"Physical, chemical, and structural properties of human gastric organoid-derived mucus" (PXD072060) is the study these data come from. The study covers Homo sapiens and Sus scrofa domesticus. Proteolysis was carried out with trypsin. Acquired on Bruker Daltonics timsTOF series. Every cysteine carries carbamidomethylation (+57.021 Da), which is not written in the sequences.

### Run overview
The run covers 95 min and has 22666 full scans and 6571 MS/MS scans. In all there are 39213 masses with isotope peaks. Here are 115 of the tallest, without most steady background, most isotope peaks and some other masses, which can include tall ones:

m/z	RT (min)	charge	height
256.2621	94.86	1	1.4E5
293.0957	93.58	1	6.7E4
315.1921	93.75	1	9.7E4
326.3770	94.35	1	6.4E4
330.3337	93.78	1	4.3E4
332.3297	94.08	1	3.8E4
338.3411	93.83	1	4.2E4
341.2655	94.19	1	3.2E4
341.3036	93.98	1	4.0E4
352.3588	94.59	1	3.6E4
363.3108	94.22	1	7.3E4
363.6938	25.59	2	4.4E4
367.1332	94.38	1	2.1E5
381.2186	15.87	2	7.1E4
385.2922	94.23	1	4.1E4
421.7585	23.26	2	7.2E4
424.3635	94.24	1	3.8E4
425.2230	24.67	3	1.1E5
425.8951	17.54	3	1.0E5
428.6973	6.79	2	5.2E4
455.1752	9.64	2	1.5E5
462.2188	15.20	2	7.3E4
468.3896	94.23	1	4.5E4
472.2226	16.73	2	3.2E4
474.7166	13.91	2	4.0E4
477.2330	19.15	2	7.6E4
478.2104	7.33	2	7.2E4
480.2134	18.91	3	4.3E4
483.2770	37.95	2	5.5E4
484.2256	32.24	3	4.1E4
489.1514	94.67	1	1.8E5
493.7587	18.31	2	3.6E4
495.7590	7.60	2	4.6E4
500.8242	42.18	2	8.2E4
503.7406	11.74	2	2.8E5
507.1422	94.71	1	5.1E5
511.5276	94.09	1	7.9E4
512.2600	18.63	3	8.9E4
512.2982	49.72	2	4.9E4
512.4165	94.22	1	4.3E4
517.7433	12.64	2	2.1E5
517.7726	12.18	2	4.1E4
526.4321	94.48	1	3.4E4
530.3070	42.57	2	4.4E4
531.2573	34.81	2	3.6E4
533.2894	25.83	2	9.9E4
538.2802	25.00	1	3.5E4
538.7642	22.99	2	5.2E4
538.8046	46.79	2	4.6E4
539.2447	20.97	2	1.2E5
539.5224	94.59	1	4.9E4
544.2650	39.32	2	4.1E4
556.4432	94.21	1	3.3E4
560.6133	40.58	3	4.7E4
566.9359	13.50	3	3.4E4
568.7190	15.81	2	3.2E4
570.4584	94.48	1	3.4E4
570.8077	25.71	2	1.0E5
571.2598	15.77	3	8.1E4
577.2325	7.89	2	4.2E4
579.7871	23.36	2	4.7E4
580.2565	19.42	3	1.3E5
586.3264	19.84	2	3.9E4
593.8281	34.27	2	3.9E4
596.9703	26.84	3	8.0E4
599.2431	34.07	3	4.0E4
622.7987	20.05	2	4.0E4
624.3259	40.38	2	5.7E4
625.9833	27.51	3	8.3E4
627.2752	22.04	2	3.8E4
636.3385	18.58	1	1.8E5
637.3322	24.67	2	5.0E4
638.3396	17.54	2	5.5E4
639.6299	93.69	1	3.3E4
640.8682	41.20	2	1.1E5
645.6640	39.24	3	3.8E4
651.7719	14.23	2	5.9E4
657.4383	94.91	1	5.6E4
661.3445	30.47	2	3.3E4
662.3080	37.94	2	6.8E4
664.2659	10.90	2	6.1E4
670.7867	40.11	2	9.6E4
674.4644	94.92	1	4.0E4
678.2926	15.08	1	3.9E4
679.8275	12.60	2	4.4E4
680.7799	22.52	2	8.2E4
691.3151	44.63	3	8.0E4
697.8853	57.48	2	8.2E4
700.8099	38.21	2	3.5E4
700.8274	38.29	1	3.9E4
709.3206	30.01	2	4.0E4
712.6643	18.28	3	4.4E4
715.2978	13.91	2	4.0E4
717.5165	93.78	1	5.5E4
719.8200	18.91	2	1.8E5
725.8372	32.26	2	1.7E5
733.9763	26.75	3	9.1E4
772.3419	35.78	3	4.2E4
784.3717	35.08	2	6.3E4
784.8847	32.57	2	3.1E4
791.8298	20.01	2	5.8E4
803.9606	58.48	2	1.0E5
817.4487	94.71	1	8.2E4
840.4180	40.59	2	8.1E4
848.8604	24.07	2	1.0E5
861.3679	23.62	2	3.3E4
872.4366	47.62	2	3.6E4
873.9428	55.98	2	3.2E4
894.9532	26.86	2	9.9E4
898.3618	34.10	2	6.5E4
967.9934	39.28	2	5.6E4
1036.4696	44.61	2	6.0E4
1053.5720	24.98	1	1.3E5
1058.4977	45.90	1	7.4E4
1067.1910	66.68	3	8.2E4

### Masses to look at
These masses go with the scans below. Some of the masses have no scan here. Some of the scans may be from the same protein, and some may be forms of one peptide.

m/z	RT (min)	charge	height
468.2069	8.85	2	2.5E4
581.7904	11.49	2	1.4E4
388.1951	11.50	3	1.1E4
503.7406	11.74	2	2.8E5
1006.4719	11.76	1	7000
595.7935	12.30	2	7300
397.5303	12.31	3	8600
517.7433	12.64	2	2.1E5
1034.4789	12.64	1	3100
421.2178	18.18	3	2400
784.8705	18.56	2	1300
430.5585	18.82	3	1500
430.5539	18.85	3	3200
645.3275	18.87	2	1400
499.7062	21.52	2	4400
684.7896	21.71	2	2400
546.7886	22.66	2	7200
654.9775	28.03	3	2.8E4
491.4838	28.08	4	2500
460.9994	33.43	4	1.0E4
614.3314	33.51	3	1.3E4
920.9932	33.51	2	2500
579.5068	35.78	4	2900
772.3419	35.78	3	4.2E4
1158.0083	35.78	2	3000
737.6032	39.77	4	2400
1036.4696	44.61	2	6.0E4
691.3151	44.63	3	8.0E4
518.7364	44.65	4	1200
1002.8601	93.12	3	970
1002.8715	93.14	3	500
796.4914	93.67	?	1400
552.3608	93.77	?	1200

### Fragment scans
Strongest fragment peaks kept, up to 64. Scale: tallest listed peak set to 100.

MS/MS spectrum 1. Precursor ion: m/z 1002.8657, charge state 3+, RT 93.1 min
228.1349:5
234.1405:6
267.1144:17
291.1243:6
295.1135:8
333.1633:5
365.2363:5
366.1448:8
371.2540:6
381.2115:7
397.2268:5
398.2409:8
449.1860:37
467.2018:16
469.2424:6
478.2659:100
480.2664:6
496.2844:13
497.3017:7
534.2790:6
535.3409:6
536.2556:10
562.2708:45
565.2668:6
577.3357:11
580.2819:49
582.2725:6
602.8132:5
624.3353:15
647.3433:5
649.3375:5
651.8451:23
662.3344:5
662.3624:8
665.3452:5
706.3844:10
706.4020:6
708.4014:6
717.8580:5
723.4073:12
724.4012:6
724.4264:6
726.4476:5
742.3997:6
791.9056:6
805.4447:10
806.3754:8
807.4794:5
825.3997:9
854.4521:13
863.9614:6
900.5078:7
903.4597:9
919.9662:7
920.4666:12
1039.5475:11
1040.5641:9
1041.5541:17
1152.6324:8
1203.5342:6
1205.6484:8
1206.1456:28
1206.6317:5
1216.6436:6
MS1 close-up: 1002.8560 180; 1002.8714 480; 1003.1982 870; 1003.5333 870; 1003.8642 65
Peptide candidates: {"MYATIPELGVQVM[Oxidation]FSGLIFSVEVPFSK selected as M+1": "probable, 90%"}
Source protein: Mucin-5AC (MUC5AC, P98088)
Fragment assignments:
234.1405  y(2)+
381.2115  y(3)+
478.2659  y(4)+
577.3357  y(5)+
706.3844  y(6)+
805.4447  y(7)+
1039.5475  y(9)+
1152.6324  y(10)+
295.1135  b(2)+
366.1448  b(3)+
467.2018  b(4)+
580.2819  b(5)+
806.3754  b(7)+
449.1860  b(4)-H2O+
562.2708  b(5)-H2O+
267.1144  a(2)+
228.1349  int VQ
398.2409  int LGVQ
624.3353  int PELGVQ

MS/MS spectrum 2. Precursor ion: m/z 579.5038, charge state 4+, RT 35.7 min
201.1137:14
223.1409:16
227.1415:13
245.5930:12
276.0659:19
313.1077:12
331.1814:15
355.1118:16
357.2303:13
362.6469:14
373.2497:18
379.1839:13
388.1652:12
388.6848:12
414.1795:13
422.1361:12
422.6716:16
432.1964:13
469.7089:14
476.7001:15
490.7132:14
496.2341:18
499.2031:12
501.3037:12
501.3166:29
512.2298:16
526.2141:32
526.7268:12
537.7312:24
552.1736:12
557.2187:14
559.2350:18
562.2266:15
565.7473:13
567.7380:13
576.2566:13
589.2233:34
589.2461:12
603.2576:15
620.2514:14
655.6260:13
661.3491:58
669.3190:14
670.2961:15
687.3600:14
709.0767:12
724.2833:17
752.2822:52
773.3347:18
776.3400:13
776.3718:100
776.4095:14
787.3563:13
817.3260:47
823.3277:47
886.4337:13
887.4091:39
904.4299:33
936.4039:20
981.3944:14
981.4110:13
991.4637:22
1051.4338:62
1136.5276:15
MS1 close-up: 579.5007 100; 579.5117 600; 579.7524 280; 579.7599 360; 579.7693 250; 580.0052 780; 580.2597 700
Peptide candidates: {"DLAGHCYYALCSQDCQVVR": "confident, 99%"}
Source protein: Mucin-5AC (MUC5AC, P98088)
Fragment assignments:
373.2497  y(3)+
501.3166  y(4)+
661.3491  y(5)+
331.1814  y(5)++
776.3718  y(6)+
388.6848  y(6)++
904.4299  y(7)+
991.4637  y(8)+
496.2341  y(8)++
576.2566  y(9)++
817.3260  b(7)+
1051.4338  b(9)+
526.2141  b(9)++
886.4337  y(7)-H2O+
887.4091  y(7)-NH3+
567.7380  y(9)-NH3++
276.0659  int DC
388.1652  int CQV

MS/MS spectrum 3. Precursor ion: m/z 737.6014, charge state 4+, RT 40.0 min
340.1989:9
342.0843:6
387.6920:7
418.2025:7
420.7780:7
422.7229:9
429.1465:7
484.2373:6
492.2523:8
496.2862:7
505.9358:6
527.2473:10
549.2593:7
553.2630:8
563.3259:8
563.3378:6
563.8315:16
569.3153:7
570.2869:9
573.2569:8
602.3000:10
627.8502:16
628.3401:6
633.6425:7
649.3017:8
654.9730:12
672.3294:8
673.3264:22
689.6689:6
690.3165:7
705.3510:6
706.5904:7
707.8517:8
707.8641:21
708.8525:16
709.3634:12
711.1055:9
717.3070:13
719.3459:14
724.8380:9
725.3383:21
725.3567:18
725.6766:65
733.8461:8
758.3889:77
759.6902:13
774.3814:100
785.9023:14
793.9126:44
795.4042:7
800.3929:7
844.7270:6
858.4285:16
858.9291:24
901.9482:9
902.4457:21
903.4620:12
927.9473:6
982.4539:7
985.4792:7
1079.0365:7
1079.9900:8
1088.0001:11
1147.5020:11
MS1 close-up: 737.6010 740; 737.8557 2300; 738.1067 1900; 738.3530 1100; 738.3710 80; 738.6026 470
Peptide candidates: {"KGETWATPNCSEATCEGNNVISLRPR": "confident, 99%"}
Source protein: Mucin-5AC (MUC5AC, P98088)
Fragment assignments:
420.7780  y(7)++
563.3259  y(10)++
627.8502  y(11)++
707.8641  y(12)++
758.3889  y(13)++
505.9358  y(13)+++
793.9126  y(14)++
858.4285  y(15)++
901.9482  y(16)++
654.9730  y(17)+++
725.3383  y(19)+++
844.7270  y(22)+++
602.3000  b(5)+
673.3264  b(6)+
774.3814  b(7)+
387.6920  b(7)++
985.4792  b(9)+
573.2569  b(10)++
484.2373  b(9)-H2O++
858.9291  y(15)++ isotope

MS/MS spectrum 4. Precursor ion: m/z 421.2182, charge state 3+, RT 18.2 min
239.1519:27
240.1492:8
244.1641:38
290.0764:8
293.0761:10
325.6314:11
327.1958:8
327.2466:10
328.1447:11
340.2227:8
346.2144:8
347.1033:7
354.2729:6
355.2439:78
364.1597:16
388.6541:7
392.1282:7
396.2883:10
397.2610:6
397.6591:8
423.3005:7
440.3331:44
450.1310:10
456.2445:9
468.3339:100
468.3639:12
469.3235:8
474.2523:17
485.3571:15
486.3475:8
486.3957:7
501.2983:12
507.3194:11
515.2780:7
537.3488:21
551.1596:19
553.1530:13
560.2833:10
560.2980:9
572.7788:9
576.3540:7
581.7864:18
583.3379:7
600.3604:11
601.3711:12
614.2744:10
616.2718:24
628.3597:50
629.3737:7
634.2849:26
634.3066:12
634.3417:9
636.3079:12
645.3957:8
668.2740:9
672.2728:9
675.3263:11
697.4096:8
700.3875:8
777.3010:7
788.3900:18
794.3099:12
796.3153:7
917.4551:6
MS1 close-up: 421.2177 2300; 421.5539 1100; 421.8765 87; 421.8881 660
Peptide candidates: {"VRVLCCETPK": "confident, 99%"}
Source protein: Mucin-5AC (MUC5AC, P98088)
Fragment assignments:
244.1641  y(2)+
474.2523  y(4)+
634.2849  y(5)+
794.3099  y(6)+
397.6591  y(6)++
581.7864  y(9)++
355.2439  b(3)+
468.3339  b(4)+
628.3597  b(5)+
788.3900  b(6)+
456.2445  y(4)-H2O+
616.2718  y(5)-H2O+
777.3010  y(6)-NH3+
388.6541  y(6)-H2O++
572.7788  y(9)-H2O++
239.1519  b(2)-NH3+
327.2466  a(3)+
440.3331  a(4)+
600.3604  a(5)+
551.1596  int CCET

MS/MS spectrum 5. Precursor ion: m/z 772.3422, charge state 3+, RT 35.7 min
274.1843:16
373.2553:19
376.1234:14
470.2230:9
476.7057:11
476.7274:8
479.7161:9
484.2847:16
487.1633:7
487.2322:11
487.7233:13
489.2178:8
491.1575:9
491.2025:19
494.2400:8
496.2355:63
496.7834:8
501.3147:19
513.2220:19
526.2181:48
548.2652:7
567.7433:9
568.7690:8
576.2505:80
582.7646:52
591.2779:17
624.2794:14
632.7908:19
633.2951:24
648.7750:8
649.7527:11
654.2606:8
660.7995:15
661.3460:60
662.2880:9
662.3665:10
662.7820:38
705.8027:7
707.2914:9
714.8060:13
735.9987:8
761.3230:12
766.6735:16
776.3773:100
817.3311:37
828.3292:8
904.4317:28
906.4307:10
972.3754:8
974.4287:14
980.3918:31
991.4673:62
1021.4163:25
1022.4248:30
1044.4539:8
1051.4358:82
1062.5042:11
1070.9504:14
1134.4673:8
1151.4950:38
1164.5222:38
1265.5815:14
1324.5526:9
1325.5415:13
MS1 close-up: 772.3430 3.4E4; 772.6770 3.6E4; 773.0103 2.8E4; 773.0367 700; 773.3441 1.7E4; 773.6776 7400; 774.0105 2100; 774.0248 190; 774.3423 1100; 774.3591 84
The same neutral mass as scan 2, at another charge and at about the same time. Recurring here: that scan's y(3)+, y(4)+, y(5)+, y(6)+, y(7)+, y(8)+, y(8)++ and y(9)++.
Peptide candidates: {"DLAGHCYYALCSQDCQVVR": "confident, 99%"}
Source protein: Mucin-5AC (MUC5AC, P98088)
Fragment assignments:
274.1843  y(2)+
373.2553  y(3)+
501.3147  y(4)+
661.3460  y(5)+
776.3773  y(6)+
904.4317  y(7)+
991.4673  y(8)+
496.2355  y(8)++
1151.4950  y(9)+
576.2505  y(9)++
632.7908  y(10)++
494.2400  b(5)+
654.2606  b(6)+
817.3311  b(7)+
980.3918  b(8)+
1051.4358  b(9)+
526.2181  b(9)++
1164.5222  b(10)+
582.7646  b(10)++
1324.5526  b(11)+
662.7820  b(11)++
1021.4163  b(17)++
1070.9504  b(18)++
484.2847  y(4)-NH3+
974.4287  y(8)-NH3+
487.2322  y(8)-H2O++
487.7233  y(8)-NH3++
1134.4673  y(9)-NH3+
567.7433  y(9)-NH3++
624.2794  y(10)-NH3++
761.3230  b(13)-H2O++
766.6735  precursor-NH3+++
487.1633  int CYY
491.1575  int CSQD
633.2951  y(10)++ isotope

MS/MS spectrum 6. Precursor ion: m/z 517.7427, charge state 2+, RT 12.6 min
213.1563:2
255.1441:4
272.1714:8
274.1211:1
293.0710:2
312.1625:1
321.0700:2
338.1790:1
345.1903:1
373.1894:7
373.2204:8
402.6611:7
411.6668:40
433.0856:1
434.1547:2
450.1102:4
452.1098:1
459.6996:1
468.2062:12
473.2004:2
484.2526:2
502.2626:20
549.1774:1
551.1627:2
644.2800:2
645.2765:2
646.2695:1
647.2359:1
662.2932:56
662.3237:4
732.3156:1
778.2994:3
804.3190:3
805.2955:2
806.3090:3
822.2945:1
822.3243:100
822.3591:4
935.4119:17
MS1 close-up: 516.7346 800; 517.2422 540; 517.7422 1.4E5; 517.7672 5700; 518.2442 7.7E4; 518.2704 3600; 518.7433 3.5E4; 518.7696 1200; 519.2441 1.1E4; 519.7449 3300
Peptide candidates: {"VLCCETPR": "confident, 99%"}
Source protein: Mucin-5AC (MUC5AC, P98088)
Fragment assignments:
272.1714  y(2)+
373.2204  y(3)+
502.2626  y(4)+
662.2932  y(5)+
822.3243  y(6)+
411.6668  y(6)++
935.4119  y(7)+
468.2062  y(7)++
213.1563  b(2)+
373.1894  b(3)+
255.1441  y(2)-NH3+
484.2526  y(4)-H2O+
644.2800  y(5)-H2O+
645.2765  y(5)-NH3+
804.3190  y(6)-H2O+
805.2955  y(6)-NH3+
402.6611  y(6)-H2O++
459.6996  y(7)-NH3++
345.1903  a(3)+
274.1211  int LC
321.0700  int CC
434.1547  int LCC
450.1102  int CCE
551.1627  int CCET

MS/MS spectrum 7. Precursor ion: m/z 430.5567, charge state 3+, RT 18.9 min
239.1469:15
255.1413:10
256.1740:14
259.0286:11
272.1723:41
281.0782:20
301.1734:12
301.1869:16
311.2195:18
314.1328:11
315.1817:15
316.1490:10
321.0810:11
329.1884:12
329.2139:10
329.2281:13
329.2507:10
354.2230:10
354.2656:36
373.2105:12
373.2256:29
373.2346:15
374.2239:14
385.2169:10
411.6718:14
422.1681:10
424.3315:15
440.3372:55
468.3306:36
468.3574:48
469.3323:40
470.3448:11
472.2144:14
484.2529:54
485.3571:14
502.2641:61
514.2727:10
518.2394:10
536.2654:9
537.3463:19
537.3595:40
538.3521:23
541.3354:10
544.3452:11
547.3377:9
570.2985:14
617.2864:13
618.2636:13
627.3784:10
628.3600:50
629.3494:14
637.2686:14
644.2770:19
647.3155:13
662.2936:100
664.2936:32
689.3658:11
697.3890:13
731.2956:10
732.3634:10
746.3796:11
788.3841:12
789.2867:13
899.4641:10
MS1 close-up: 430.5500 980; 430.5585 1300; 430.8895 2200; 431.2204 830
Against scan 6, this peptide measures about 255.18 Da heavier. Recurring here: scan 6's y(2)+, y(3)+, y(4)+, y(5)+ and y(6)++. Moved by the same mass: scan 6's b(2)+ to 468.3306 (b(4)+ here), b(3)+ to 628.3600 (b(5)+ here).
Peptide candidates: {"VRVLCCETPR": "confident, 99%"}
Source protein: Mucin-5AC (MUC5AC, P98088)
Fragment assignments:
272.1723  y(2)+
373.2256  y(3)+
502.2641  y(4)+
662.2936  y(5)+
411.6718  y(6)++
256.1740  b(2)+
468.3306  b(4)+
628.3600  b(5)+
788.3841  b(6)+
255.1413  y(2)-NH3+
484.2529  y(4)-H2O+
644.2770  y(5)-H2O+
239.1469  b(2)-NH3+
440.3372  a(4)+

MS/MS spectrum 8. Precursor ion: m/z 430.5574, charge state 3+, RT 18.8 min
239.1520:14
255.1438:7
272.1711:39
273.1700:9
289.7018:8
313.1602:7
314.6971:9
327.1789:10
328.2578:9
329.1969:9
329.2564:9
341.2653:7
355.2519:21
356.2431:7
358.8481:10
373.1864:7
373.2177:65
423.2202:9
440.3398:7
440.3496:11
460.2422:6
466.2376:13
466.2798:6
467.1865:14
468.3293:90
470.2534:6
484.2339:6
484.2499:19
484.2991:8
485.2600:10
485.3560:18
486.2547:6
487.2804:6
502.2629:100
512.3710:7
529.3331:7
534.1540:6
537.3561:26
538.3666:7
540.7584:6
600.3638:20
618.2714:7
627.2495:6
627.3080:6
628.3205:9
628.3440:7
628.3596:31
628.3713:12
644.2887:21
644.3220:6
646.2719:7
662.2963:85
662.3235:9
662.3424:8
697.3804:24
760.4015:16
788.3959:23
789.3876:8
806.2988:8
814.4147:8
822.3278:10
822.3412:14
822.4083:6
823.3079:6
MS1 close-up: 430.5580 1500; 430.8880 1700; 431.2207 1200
The same precursor as scan 7 and at about the same time. Recurring here: that scan's b(4)+, b(5)+, b(6)+, y(2)+, y(3)+, y(4)+ and y(5)+.
Peptide candidates: {"VRVLCCETPR": "confident, 99%"}
Source protein: Mucin-5AC (MUC5AC, P98088)
Fragment assignments:
272.1711  y(2)+
373.2177  y(3)+
502.2629  y(4)+
662.2963  y(5)+
822.3278  y(6)+
355.2519  b(3)+
468.3293  b(4)+
628.3596  b(5)+
788.3959  b(6)+
255.1438  y(2)-NH3+
484.2499  y(4)-H2O+
644.2887  y(5)-H2O+
239.1520  b(2)-NH3+
600.3638  a(5)+
760.4015  a(6)+

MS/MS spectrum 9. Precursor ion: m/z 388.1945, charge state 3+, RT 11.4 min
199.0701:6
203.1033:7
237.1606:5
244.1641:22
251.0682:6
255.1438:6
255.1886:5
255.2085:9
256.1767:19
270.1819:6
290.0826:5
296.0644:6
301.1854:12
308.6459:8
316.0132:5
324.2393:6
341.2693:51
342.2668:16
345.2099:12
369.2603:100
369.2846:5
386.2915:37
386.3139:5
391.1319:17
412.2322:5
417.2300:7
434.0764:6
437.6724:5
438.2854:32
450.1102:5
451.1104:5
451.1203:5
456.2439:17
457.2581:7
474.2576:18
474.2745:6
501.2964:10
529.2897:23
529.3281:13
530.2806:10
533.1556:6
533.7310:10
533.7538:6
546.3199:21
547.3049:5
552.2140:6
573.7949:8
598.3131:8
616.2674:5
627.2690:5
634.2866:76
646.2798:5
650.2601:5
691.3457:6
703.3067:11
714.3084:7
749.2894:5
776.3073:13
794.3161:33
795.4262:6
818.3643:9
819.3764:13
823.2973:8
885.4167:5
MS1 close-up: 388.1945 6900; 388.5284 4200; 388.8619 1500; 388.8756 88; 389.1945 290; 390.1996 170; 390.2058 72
Relative to scan 4, the neutral mass is about 99.07 Da lighter. The peaks in common include that scan's y(2)+, y(4)+, y(5)+ and y(6)+. Moved by the same mass: that scan's b(3)+ to 256.1767 (b(2)+ here), b(4)+ to 369.2603 (b(3)+ here), b(5)+ to 529.2897 (b(4)+ here).
Peptide candidates: {"RVLCCETPK": "confident, 99%"}
Source protein: Mucin-5AC (MUC5AC, P98088)
Fragment assignments:
244.1641  y(2)+
345.2099  y(3)+
474.2576  y(4)+
634.2866  y(5)+
794.3161  y(6)+
256.1767  b(2)+
369.2603  b(3)+
529.2897  b(4)+
818.3643  b(6)+
456.2439  y(4)-H2O+
776.3073  y(6)-H2O+
341.2693  a(3)+
501.2964  a(4)+
290.0826  int CE
450.1102  int CCE

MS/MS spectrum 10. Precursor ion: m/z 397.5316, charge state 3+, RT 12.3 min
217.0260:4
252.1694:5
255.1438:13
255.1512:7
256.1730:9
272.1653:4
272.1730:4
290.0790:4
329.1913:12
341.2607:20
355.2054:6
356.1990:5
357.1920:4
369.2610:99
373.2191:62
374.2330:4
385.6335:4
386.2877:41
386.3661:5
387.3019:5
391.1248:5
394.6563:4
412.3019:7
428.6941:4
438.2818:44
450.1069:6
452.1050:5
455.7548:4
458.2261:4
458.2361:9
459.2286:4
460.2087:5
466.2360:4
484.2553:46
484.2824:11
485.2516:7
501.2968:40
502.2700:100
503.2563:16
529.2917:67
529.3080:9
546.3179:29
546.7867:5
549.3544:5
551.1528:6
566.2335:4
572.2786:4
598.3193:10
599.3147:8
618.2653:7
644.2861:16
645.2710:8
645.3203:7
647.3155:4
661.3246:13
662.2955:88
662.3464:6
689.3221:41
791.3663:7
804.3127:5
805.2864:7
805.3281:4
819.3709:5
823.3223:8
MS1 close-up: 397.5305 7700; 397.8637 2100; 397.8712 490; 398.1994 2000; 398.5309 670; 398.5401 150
Relative to scan 7, this peptide measures about 99.08 Da lighter. Shared peaks include scan 7's y(2)+, y(3)+, y(4)+ and y(5)+. Shifted by that mass: scan 7's b(4)+ to 369.2610 (b(3)+ here), b(5)+ to 529.2917 (b(4)+ here), b(6)+ to 689.3221 (b(5)+ here).
Peptide candidates: {"RVLCCETPR": "confident, 99%"}
Source protein: Mucin-5AC (MUC5AC, P98088)
Fragment assignments:
272.1730  y(2)+
373.2191  y(3)+
502.2700  y(4)+
662.2955  y(5)+
256.1730  b(2)+
369.2610  b(3)+
529.2917  b(4)+
689.3221  b(5)+
460.2087  b(7)++
255.1438  y(2)-NH3+
355.2054  y(3)-H2O+
356.1990  y(3)-NH3+
484.2553  y(4)-H2O+
644.2861  y(5)-H2O+
645.2710  y(5)-NH3+
804.3127  y(6)-H2O+
805.2864  y(6)-NH3+
341.2607  a(3)+
501.2968  a(4)+
661.3246  a(5)+
290.0790  int CE

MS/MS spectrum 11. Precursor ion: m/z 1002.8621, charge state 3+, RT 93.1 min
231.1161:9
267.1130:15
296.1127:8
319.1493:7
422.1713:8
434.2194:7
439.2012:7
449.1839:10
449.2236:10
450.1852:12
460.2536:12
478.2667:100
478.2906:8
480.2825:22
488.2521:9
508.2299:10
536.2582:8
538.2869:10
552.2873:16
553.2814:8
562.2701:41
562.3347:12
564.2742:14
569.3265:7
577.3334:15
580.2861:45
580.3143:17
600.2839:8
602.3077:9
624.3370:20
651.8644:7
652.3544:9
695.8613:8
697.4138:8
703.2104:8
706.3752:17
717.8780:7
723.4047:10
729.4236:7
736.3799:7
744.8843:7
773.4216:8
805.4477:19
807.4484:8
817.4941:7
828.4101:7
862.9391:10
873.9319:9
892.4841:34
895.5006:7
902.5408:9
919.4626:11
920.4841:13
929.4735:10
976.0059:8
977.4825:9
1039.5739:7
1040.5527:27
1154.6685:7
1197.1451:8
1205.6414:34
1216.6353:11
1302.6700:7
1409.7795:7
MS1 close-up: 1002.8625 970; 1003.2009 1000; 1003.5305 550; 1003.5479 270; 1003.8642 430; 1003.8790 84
Peptide candidates: {"MYATIPELGVQVM[Oxidation]FSGLIFSVEVPFSK selected as M+1": "probable, 90%"}
Source protein: Mucin-5AC (MUC5AC, P98088)
Fragment assignments:
478.2667  y(4)+
577.3334  y(5)+
706.3752  y(6)+
805.4477  y(7)+
892.4841  y(8)+
1409.7795  y(13)+
580.2861  b(5)+
919.4626  b(8)+
1302.6700  b(12)+
460.2536  y(4)-H2O+
449.1839  b(4)-H2O+
562.2701  b(5)-H2O+
267.1130  a(2)+
552.2873  a(5)+
624.3370  int PELGVQ

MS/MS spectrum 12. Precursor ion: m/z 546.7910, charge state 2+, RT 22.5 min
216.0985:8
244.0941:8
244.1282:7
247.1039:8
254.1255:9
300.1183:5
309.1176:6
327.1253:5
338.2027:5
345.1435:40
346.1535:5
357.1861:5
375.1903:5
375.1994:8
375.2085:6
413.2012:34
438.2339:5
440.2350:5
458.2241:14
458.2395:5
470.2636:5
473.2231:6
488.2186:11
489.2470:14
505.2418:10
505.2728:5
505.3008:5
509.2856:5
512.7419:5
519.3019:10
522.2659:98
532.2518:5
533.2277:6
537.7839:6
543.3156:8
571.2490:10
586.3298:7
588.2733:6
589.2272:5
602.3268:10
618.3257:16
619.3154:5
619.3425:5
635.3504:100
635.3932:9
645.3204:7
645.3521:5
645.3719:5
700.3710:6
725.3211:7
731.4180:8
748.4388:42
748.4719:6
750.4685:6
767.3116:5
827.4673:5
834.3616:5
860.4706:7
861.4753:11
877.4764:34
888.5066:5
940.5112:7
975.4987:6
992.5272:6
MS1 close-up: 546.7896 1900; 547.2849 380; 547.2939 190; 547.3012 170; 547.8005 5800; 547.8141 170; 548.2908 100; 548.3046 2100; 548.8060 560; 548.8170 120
Peptide candidates: {"TNEIIFNNK": "confident, 99%"}
Source protein: Mucin-5AC (MUC5AC, P98088)
Fragment assignments:
375.1994  y(3)+
522.2659  y(4)+
635.3504  y(5)+
748.4388  y(6)+
877.4764  y(7)+
216.0985  b(2)+
345.1435  b(3)+
458.2241  b(4)+
244.1282  y(2)-NH3+
357.1861  y(3)-H2O+
505.2418  y(4)-NH3+
618.3257  y(5)-NH3+
731.4180  y(6)-NH3+
327.1253  b(3)-H2O+
700.3710  b(6)-H2O+
537.7839  precursor-H2O++
244.0941  int NE
470.2636  int NEII
489.2470  int IFNN

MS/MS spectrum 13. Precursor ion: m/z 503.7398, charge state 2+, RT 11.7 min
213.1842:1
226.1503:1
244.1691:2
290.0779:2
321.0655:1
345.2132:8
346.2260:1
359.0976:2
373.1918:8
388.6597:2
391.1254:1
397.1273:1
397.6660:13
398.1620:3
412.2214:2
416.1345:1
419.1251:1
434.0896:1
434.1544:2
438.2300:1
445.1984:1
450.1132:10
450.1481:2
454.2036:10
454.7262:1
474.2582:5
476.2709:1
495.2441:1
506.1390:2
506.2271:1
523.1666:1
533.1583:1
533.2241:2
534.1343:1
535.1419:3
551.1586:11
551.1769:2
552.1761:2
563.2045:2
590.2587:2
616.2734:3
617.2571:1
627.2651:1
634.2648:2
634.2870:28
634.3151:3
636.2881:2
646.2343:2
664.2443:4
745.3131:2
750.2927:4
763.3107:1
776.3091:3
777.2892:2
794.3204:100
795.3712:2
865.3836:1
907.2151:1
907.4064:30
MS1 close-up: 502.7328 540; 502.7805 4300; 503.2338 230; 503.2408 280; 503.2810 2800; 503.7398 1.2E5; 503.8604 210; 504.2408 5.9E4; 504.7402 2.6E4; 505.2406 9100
Relative to scan 9, this peptide measures about 156.10 Da lighter. The peaks in common include that scan's y(2)+, y(3)+, y(4)+, y(5)+ and y(6)+. Moved by the same mass: that scan's b(4)+ to 373.1918 (b(3)+ here).
Peptide candidates: {"VLCCETPK": "confident, 99%"}
Source protein: Mucin-5AC (MUC5AC, P98088)
Fragment assignments:
244.1691  y(2)+
345.2132  y(3)+
474.2582  y(4)+
634.2870  y(5)+
794.3204  y(6)+
397.6660  y(6)++
907.4064  y(7)+
454.2036  y(7)++
373.1918  b(3)+
533.2241  b(4)+
763.3107  b(6)+
616.2734  y(5)-H2O+
617.2571  y(5)-NH3+
776.3091  y(6)-H2O+
777.2892  y(6)-NH3+
388.6597  y(6)-H2O++
445.1984  y(7)-H2O++
745.3131  b(6)-H2O+
434.1544  int LCC
450.1132  int CCE
551.1586  int CCET

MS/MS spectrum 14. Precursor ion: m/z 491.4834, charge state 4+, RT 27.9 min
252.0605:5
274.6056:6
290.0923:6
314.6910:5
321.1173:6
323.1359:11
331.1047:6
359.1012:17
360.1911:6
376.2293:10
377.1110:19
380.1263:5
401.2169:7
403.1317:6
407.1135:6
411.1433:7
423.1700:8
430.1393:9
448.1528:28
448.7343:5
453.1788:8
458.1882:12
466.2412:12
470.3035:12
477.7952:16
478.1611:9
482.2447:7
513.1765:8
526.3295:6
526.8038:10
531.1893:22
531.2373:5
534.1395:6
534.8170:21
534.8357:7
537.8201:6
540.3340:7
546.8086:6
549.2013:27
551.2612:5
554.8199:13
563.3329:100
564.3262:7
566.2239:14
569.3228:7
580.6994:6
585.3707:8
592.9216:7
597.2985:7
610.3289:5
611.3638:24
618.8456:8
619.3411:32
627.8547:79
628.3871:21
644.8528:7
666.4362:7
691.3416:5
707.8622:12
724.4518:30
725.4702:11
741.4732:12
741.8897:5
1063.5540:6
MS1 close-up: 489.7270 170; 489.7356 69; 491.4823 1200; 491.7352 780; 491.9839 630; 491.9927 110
Compared with scan 3, the neutral mass is about 984.47 Da lighter. The peaks in common include scan 3's y(10)++, y(11)++ and y(12)++.
Peptide candidates: {"CSEATCEGNNVISLRPR": "confident, 99%"}
Source protein: Mucin-5AC (MUC5AC, P98088)
Fragment assignments:
628.3871  y(5)+
741.4732  y(6)+
477.7952  y(8)++
534.8170  y(9)++
563.3329  y(10)++
627.8547  y(11)++
707.8622  y(12)++
377.1110  b(3)+
448.1528  b(4)+
549.2013  b(5)+
611.3638  y(5)-NH3+
724.4518  y(6)-NH3+
554.8199  y(10)-NH3++
618.8456  y(11)-H2O++
619.3411  y(11)-NH3++
359.1012  b(3)-H2O+
430.1393  b(4)-H2O+
531.1893  b(5)-H2O+

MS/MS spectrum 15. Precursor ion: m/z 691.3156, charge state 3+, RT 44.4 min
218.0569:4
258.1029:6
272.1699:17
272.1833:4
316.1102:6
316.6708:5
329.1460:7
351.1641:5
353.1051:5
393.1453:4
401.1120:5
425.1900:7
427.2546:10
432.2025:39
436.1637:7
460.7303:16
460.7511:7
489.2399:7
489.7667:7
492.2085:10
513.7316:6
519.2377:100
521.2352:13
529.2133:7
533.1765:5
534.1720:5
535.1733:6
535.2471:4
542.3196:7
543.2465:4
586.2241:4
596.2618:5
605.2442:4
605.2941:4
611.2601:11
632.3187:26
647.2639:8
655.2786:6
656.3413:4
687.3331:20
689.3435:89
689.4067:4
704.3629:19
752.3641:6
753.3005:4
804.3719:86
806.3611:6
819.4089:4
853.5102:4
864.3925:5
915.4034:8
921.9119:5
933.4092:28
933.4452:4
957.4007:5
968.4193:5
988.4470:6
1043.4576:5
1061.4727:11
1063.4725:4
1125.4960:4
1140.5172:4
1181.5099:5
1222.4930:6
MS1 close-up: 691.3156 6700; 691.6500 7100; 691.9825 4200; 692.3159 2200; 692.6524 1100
Peptide candidates: {"VLVDNYFCGAEDGLSCPR": "confident, 99%"}
Source protein: Mucin-5AC (MUC5AC, P98088)
Fragment assignments:
272.1699  y(2)+
432.2025  y(3)+
519.2377  y(4)+
632.3187  y(5)+
689.3435  y(6)+
804.3719  y(7)+
933.4092  y(8)+
1061.4727  y(10)+
611.2601  y(11)++
427.2546  b(4)+
704.3629  b(6)+
915.4034  y(8)-H2O+
1043.4576  y(10)-H2O+
687.3331  b(6)-NH3+
329.1460  int VDN
436.1637  int FCGA
492.2085  int VDNY

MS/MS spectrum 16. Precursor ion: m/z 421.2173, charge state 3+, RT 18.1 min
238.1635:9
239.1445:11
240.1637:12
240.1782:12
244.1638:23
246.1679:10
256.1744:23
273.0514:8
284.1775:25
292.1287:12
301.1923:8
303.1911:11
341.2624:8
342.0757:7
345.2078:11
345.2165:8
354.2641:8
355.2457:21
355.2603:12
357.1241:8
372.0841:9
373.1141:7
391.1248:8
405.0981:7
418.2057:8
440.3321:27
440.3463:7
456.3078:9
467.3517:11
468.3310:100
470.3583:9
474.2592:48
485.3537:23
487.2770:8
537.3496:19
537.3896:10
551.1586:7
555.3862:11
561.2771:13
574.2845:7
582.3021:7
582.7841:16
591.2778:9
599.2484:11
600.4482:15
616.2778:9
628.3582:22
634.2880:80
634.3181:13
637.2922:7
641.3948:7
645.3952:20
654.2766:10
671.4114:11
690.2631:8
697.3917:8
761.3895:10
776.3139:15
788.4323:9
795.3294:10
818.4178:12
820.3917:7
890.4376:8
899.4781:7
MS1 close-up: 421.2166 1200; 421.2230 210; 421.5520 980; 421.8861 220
Same precursor as scan 4 and at about the same time. Shared peaks include scan 4's b(3)+, b(4)+, b(5)+, y(2)+, y(4)+ and y(5)+.
Peptide candidates: {"VRVLCCETPK": "confident, 99%"}
Source protein: Mucin-5AC (MUC5AC, P98088)
Fragment assignments:
244.1638  y(2)+
345.2165  y(3)+
474.2592  y(4)+
634.2880  y(5)+
256.1744  b(2)+
355.2457  b(3)+
468.3310  b(4)+
628.3582  b(5)+
616.2778  y(5)-H2O+
776.3139  y(6)-H2O+
238.1635  b(2)-H2O+
440.3321  a(4)+
551.1586  int CCET

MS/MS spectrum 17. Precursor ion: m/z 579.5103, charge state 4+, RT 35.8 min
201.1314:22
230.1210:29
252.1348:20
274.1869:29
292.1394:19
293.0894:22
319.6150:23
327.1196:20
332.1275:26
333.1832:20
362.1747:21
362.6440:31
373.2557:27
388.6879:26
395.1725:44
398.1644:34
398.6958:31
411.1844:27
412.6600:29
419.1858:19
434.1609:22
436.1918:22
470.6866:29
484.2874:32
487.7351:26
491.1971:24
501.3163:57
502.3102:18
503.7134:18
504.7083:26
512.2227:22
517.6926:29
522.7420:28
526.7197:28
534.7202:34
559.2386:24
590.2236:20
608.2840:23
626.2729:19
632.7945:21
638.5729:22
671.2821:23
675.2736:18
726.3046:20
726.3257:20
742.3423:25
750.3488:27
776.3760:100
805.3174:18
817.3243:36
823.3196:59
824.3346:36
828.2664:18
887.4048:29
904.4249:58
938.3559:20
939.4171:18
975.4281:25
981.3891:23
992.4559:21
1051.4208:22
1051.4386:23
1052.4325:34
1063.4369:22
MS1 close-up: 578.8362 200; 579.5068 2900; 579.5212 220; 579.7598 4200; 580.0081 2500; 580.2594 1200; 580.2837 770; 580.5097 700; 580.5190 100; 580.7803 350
The same neutral mass as scan 5, at another charge and at about the same time. Shared peaks include that scan's b(7)+, b(9)+, y(2)+, y(3)+, y(4)+, y(6)+, y(7)+ and y(10)++.
Peptide candidates: {"DLAGHCYYALCSQDCQVVR": "probable, 90%"}
Source protein: Mucin-5AC (MUC5AC, P98088)
Fragment assignments:
274.1869  y(2)+
373.2557  y(3)+
501.3163  y(4)+
776.3760  y(6)+
388.6879  y(6)++
904.4249  y(7)+
632.7945  y(10)++
817.3243  b(7)+
1051.4386  b(9)+
484.2874  y(4)-NH3+
887.4048  y(7)-NH3+

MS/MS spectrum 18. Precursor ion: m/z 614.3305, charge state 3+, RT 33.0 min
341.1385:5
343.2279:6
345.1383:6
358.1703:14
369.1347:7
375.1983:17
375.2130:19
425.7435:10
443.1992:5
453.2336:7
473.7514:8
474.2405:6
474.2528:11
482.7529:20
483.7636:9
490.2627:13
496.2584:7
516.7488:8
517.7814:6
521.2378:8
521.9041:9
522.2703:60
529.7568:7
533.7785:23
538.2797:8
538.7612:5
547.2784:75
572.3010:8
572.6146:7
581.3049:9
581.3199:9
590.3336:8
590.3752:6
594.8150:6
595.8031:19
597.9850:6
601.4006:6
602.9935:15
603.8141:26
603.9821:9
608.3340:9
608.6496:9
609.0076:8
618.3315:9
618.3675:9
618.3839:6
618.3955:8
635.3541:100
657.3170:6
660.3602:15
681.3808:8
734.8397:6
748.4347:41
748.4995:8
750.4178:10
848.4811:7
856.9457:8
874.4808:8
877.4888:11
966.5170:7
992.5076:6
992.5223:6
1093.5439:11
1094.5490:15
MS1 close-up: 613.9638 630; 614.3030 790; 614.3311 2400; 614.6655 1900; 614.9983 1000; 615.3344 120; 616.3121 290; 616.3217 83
Against scan 12, this peptide measures about 748.40 Da heavier. Recurring here: that scan's y(3)+, y(4)+, y(5)+, y(6)+ and y(7)+. Shifted by that mass: scan 12's b(3)+ to 1093.5439 (b(10)+ here).
Peptide candidates: {"KPVHGVMTNEIIFNNK": "confident, 99%"}
Source protein: Mucin-5AC (MUC5AC, P98088)
Fragment assignments:
375.1983  y(3)+
522.2703  y(4)+
635.3541  y(5)+
748.4347  y(6)+
877.4888  y(7)+
496.2584  y(8)++
856.9457  y(15)++
618.3675  b(6)+
375.2130  b(7)++
482.7529  b(9)++
1093.5439  b(10)+
547.2784  b(10)++
603.8141  b(11)++
660.3602  b(12)++
358.1703  y(3)-NH3+
618.3315  y(5)-NH3+
473.7514  b(9)-H2O++
474.2405  b(9)-NH3++
538.2797  b(10)-H2O++
538.7612  b(10)-NH3++
594.8150  b(11)-H2O++
590.3752  a(6)+
608.3340  precursor-H2O+++
608.6496  precursor-NH3+++
345.1383  int TNE

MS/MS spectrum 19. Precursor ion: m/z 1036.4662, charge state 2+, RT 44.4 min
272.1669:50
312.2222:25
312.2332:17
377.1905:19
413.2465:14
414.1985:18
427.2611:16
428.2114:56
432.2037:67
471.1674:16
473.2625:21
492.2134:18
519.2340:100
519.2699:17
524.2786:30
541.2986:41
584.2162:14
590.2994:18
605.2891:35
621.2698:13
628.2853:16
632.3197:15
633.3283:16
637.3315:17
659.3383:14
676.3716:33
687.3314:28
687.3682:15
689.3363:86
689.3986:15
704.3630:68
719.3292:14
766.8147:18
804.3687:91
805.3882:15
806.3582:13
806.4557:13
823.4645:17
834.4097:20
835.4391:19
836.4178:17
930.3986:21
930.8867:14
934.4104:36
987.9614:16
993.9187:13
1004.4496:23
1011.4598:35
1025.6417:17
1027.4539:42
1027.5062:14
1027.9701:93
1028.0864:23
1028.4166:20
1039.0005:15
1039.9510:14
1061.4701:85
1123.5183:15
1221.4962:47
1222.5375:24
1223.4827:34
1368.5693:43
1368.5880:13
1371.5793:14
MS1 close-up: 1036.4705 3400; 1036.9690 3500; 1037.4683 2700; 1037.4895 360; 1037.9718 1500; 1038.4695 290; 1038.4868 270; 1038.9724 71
Same neutral mass as scan 15, at another charge and at about the same time. Recurring here: scan 15's b(4)+, b(6)+, y(3)+, y(4)+, y(5)+, y(6)+, y(7)+ and y(10)+.
Peptide candidates: {"VLVDNYFCGAEDGLSCPR": "confident, 99%"}
Source protein: Mucin-5AC (MUC5AC, P98088)
Fragment assignments:
432.2037  y(3)+
519.2340  y(4)+
632.3197  y(5)+
689.3363  y(6)+
804.3687  y(7)+
1004.4496  y(9)+
1061.4701  y(10)+
1221.4962  y(11)+
1368.5693  y(12)+
930.3986  y(16)++
312.2332  b(3)+
427.2611  b(4)+
541.2986  b(5)+
704.3630  b(6)+
1011.4598  b(8)+
524.2786  b(5)-NH3+
687.3314  b(6)-NH3+
834.4097  b(7)-NH3+
676.3716  a(6)+
1027.4539  precursor-H2O++
471.1674  int YFC
492.2134  int VDNY

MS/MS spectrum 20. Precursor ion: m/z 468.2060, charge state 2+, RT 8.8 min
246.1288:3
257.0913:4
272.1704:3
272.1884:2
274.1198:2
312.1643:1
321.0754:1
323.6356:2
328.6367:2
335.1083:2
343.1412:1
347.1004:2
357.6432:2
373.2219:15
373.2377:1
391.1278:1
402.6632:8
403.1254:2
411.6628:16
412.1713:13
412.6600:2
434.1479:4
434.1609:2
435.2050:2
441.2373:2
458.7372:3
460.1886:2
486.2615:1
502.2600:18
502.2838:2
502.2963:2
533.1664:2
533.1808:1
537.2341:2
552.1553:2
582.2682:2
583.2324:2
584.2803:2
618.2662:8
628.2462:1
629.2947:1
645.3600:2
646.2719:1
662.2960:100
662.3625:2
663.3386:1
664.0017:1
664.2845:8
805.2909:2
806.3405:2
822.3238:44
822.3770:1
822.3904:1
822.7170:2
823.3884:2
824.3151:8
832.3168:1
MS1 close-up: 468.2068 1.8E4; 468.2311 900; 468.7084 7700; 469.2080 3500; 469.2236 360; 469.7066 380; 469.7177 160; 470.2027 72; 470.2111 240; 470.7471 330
Compared with scan 6, this peptide measures about 99.07 Da lighter. The peaks in common include scan 6's y(2)+, y(3)+, y(4)+, y(5)+, y(6)+ and y(6)++. Shifted by that mass: that scan's b(3)+ to 274.1198 (b(2)+ here).
Peptide candidates: {"LCCETPR": "confident, 98%"}
Source protein: Mucin-5AC (MUC5AC, P98088)
Fragment assignments:
272.1704  y(2)+
373.2219  y(3)+
502.2600  y(4)+
662.2960  y(5)+
822.3238  y(6)+
411.6628  y(6)++
274.1198  b(2)+
434.1479  b(3)+
805.2909  y(6)-NH3+
402.6632  y(6)-H2O++
246.1288  a(2)+
391.1278  int CET

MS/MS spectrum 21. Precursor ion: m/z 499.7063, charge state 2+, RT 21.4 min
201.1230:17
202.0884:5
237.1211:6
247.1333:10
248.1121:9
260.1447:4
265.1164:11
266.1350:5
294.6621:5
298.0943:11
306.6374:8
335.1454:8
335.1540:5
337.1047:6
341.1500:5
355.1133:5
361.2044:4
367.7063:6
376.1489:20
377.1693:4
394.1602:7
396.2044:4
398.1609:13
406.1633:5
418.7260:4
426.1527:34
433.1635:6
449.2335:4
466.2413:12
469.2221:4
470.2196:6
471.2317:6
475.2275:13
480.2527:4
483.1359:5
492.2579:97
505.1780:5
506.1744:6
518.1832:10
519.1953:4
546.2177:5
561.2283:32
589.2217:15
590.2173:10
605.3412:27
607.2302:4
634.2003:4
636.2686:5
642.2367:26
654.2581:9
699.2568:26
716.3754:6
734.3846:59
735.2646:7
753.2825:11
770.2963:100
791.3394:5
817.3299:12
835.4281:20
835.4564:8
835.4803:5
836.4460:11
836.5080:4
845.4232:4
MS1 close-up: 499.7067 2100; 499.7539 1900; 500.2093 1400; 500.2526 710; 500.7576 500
Peptide candidates: {"DLAGHCYY": "confident, 99%"}
Source protein: Mucin-5AC (MUC5AC, P98088)
Fragment assignments:
505.1780  y(3)+
642.2367  y(4)+
699.2568  y(5)+
770.2963  y(6)+
654.2581  b(6)+
817.3299  b(7)+
201.1230  a(2)+
518.1832  int GHCY

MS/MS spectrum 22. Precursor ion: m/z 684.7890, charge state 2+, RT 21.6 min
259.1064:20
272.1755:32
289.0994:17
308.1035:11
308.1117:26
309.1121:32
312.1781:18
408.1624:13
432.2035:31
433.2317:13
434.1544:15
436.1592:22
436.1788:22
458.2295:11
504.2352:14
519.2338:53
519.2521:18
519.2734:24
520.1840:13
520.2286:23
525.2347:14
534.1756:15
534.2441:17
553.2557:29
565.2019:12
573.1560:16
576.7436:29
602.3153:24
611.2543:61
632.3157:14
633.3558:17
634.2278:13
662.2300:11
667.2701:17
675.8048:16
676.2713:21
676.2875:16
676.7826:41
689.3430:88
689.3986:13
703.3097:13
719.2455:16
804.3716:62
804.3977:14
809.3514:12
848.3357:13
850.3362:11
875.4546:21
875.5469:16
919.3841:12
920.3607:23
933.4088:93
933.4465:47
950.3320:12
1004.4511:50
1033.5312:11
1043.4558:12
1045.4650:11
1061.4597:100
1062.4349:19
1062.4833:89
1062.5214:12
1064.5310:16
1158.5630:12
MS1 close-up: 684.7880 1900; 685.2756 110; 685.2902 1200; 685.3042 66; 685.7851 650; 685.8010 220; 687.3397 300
Against scan 19, this peptide measures about 703.35 Da lighter. Recurring here: scan 19's y(3)+, y(4)+, y(5)+, y(6)+, y(7)+, y(9)+ and y(10)+. Moved by the same mass: scan 19's b(8)+ to 308.1035 (b(2)+ here).
Peptide candidates: {"FCGAEDGLSCPR": "confident, 99%"}
Source protein: Mucin-5AC (MUC5AC, P98088)
Fragment assignments:
272.1755  y(2)+
432.2035  y(3)+
519.2338  y(4)+
632.3157  y(5)+
689.3430  y(6)+
804.3716  y(7)+
933.4088  y(8)+
1004.4511  y(9)+
1061.4597  y(10)+
611.2543  y(11)++
308.1035  b(2)+
436.1592  b(4)+
565.2019  b(5)+
850.3362  b(8)+
1043.4558  y(10)-H2O+
662.2300  b(6)-H2O+
719.2455  b(7)-H2O+
676.2713  precursor-NH3++

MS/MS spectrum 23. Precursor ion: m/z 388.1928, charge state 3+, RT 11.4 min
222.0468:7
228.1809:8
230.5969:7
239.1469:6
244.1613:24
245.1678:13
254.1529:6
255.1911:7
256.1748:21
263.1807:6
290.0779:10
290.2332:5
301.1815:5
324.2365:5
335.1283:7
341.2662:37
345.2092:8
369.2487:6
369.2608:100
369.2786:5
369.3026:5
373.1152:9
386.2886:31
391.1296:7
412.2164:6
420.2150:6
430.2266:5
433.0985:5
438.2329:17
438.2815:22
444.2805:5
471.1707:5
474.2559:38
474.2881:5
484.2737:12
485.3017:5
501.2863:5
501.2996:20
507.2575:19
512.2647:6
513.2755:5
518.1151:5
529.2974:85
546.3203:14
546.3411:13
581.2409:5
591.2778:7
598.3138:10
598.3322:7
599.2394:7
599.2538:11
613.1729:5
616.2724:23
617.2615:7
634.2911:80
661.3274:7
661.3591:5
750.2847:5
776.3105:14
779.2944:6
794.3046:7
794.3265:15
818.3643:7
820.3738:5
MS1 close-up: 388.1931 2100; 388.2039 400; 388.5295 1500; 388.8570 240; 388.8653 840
Same precursor as scan 9 and at about the same time. Recurring here: scan 9's b(3)+, b(4)+, b(6)+, y(2)+, y(3)+, y(4)+, y(5)+ and y(6)+.
Peptide candidates: {"RVLCCETPK": "confident, 98%"}
Source protein: Mucin-5AC (MUC5AC, P98088)
Fragment assignments:
244.1613  y(2)+
345.2092  y(3)+
474.2559  y(4)+
634.2911  y(5)+
794.3265  y(6)+
256.1748  b(2)+
369.2608  b(3)+
529.2974  b(4)+
818.3643  b(6)+
616.2724  y(5)-H2O+
617.2615  y(5)-NH3+
776.3105  y(6)-H2O+
239.1469  b(2)-NH3+
512.2647  b(4)-NH3+
228.1809  a(2)+
341.2662  a(3)+
501.2996  a(4)+
290.0779  int CE
373.1152  int CET-H2O
391.1296  int CET

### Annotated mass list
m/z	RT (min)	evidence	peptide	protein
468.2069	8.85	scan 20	LCCETPR	MUC5AC
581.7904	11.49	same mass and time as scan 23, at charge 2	RVLCCETPK	MUC5AC
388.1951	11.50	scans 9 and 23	RVLCCETPK	MUC5AC
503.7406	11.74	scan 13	VLCCETPK	MUC5AC
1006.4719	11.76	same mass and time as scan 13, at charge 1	VLCCETPK	MUC5AC
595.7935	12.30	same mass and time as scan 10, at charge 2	RVLCCETPR	MUC5AC
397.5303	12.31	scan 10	RVLCCETPR	MUC5AC
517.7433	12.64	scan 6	VLCCETPR	MUC5AC
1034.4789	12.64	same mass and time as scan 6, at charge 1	VLCCETPR	MUC5AC
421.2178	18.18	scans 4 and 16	VRVLCCETPK	MUC5AC
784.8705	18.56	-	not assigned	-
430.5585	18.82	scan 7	VRVLCCETPR	MUC5AC
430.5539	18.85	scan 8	VRVLCCETPR	MUC5AC
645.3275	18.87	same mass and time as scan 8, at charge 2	VRVLCCETPR	MUC5AC
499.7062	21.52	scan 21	DLAGHCYY	MUC5AC
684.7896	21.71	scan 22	FCGAEDGLSCPR	MUC5AC
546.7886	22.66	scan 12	TNEIIFNNK	MUC5AC
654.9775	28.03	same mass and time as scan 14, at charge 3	CSEATCEGNNVISLRPR	MUC5AC
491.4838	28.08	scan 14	CSEATCEGNNVISLRPR	MUC5AC
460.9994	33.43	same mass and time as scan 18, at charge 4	KPVHGVMTNEIIFNNK	MUC5AC
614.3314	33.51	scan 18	KPVHGVMTNEIIFNNK	MUC5AC
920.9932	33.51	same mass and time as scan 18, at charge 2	KPVHGVMTNEIIFNNK	MUC5AC
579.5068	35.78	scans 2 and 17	DLAGHCYYALCSQDCQVVR	MUC5AC
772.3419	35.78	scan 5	DLAGHCYYALCSQDCQVVR	MUC5AC
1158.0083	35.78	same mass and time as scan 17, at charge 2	DLAGHCYYALCSQDCQVVR	MUC5AC
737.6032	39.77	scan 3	KGETWATPNCSEATCEGNNVISLRPR	MUC5AC
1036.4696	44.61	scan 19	VLVDNYFCGAEDGLSCPR	MUC5AC
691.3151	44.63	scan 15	VLVDNYFCGAEDGLSCPR	MUC5AC
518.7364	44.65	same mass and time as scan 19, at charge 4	VLVDNYFCGAEDGLSCPR	MUC5AC
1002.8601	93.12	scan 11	MYATIPELGVQVM[Oxidation]FSGLIFSVEVPFSK selected as M+1	MUC5AC
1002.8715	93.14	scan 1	MYATIPELGVQVM[Oxidation]FSGLIFSVEVPFSK selected as M+1	MUC5AC
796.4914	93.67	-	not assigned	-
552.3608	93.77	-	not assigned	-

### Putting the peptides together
- Scans 1, 2, 3, 4, 5, 6, 7, 8, 9, 10, 11, 12, 13, 14, 15, 16, 17, 18, 19, 20, 21, 22 and 23: 16 peptides of Mucin-5AC (MUC5AC, P98088). These scans cover residues 1836-1845, 2209-2218, 4802-4820, 4861-4886, 4960-4977, 4993-5008 and 5028-5054 of its 5654 residues.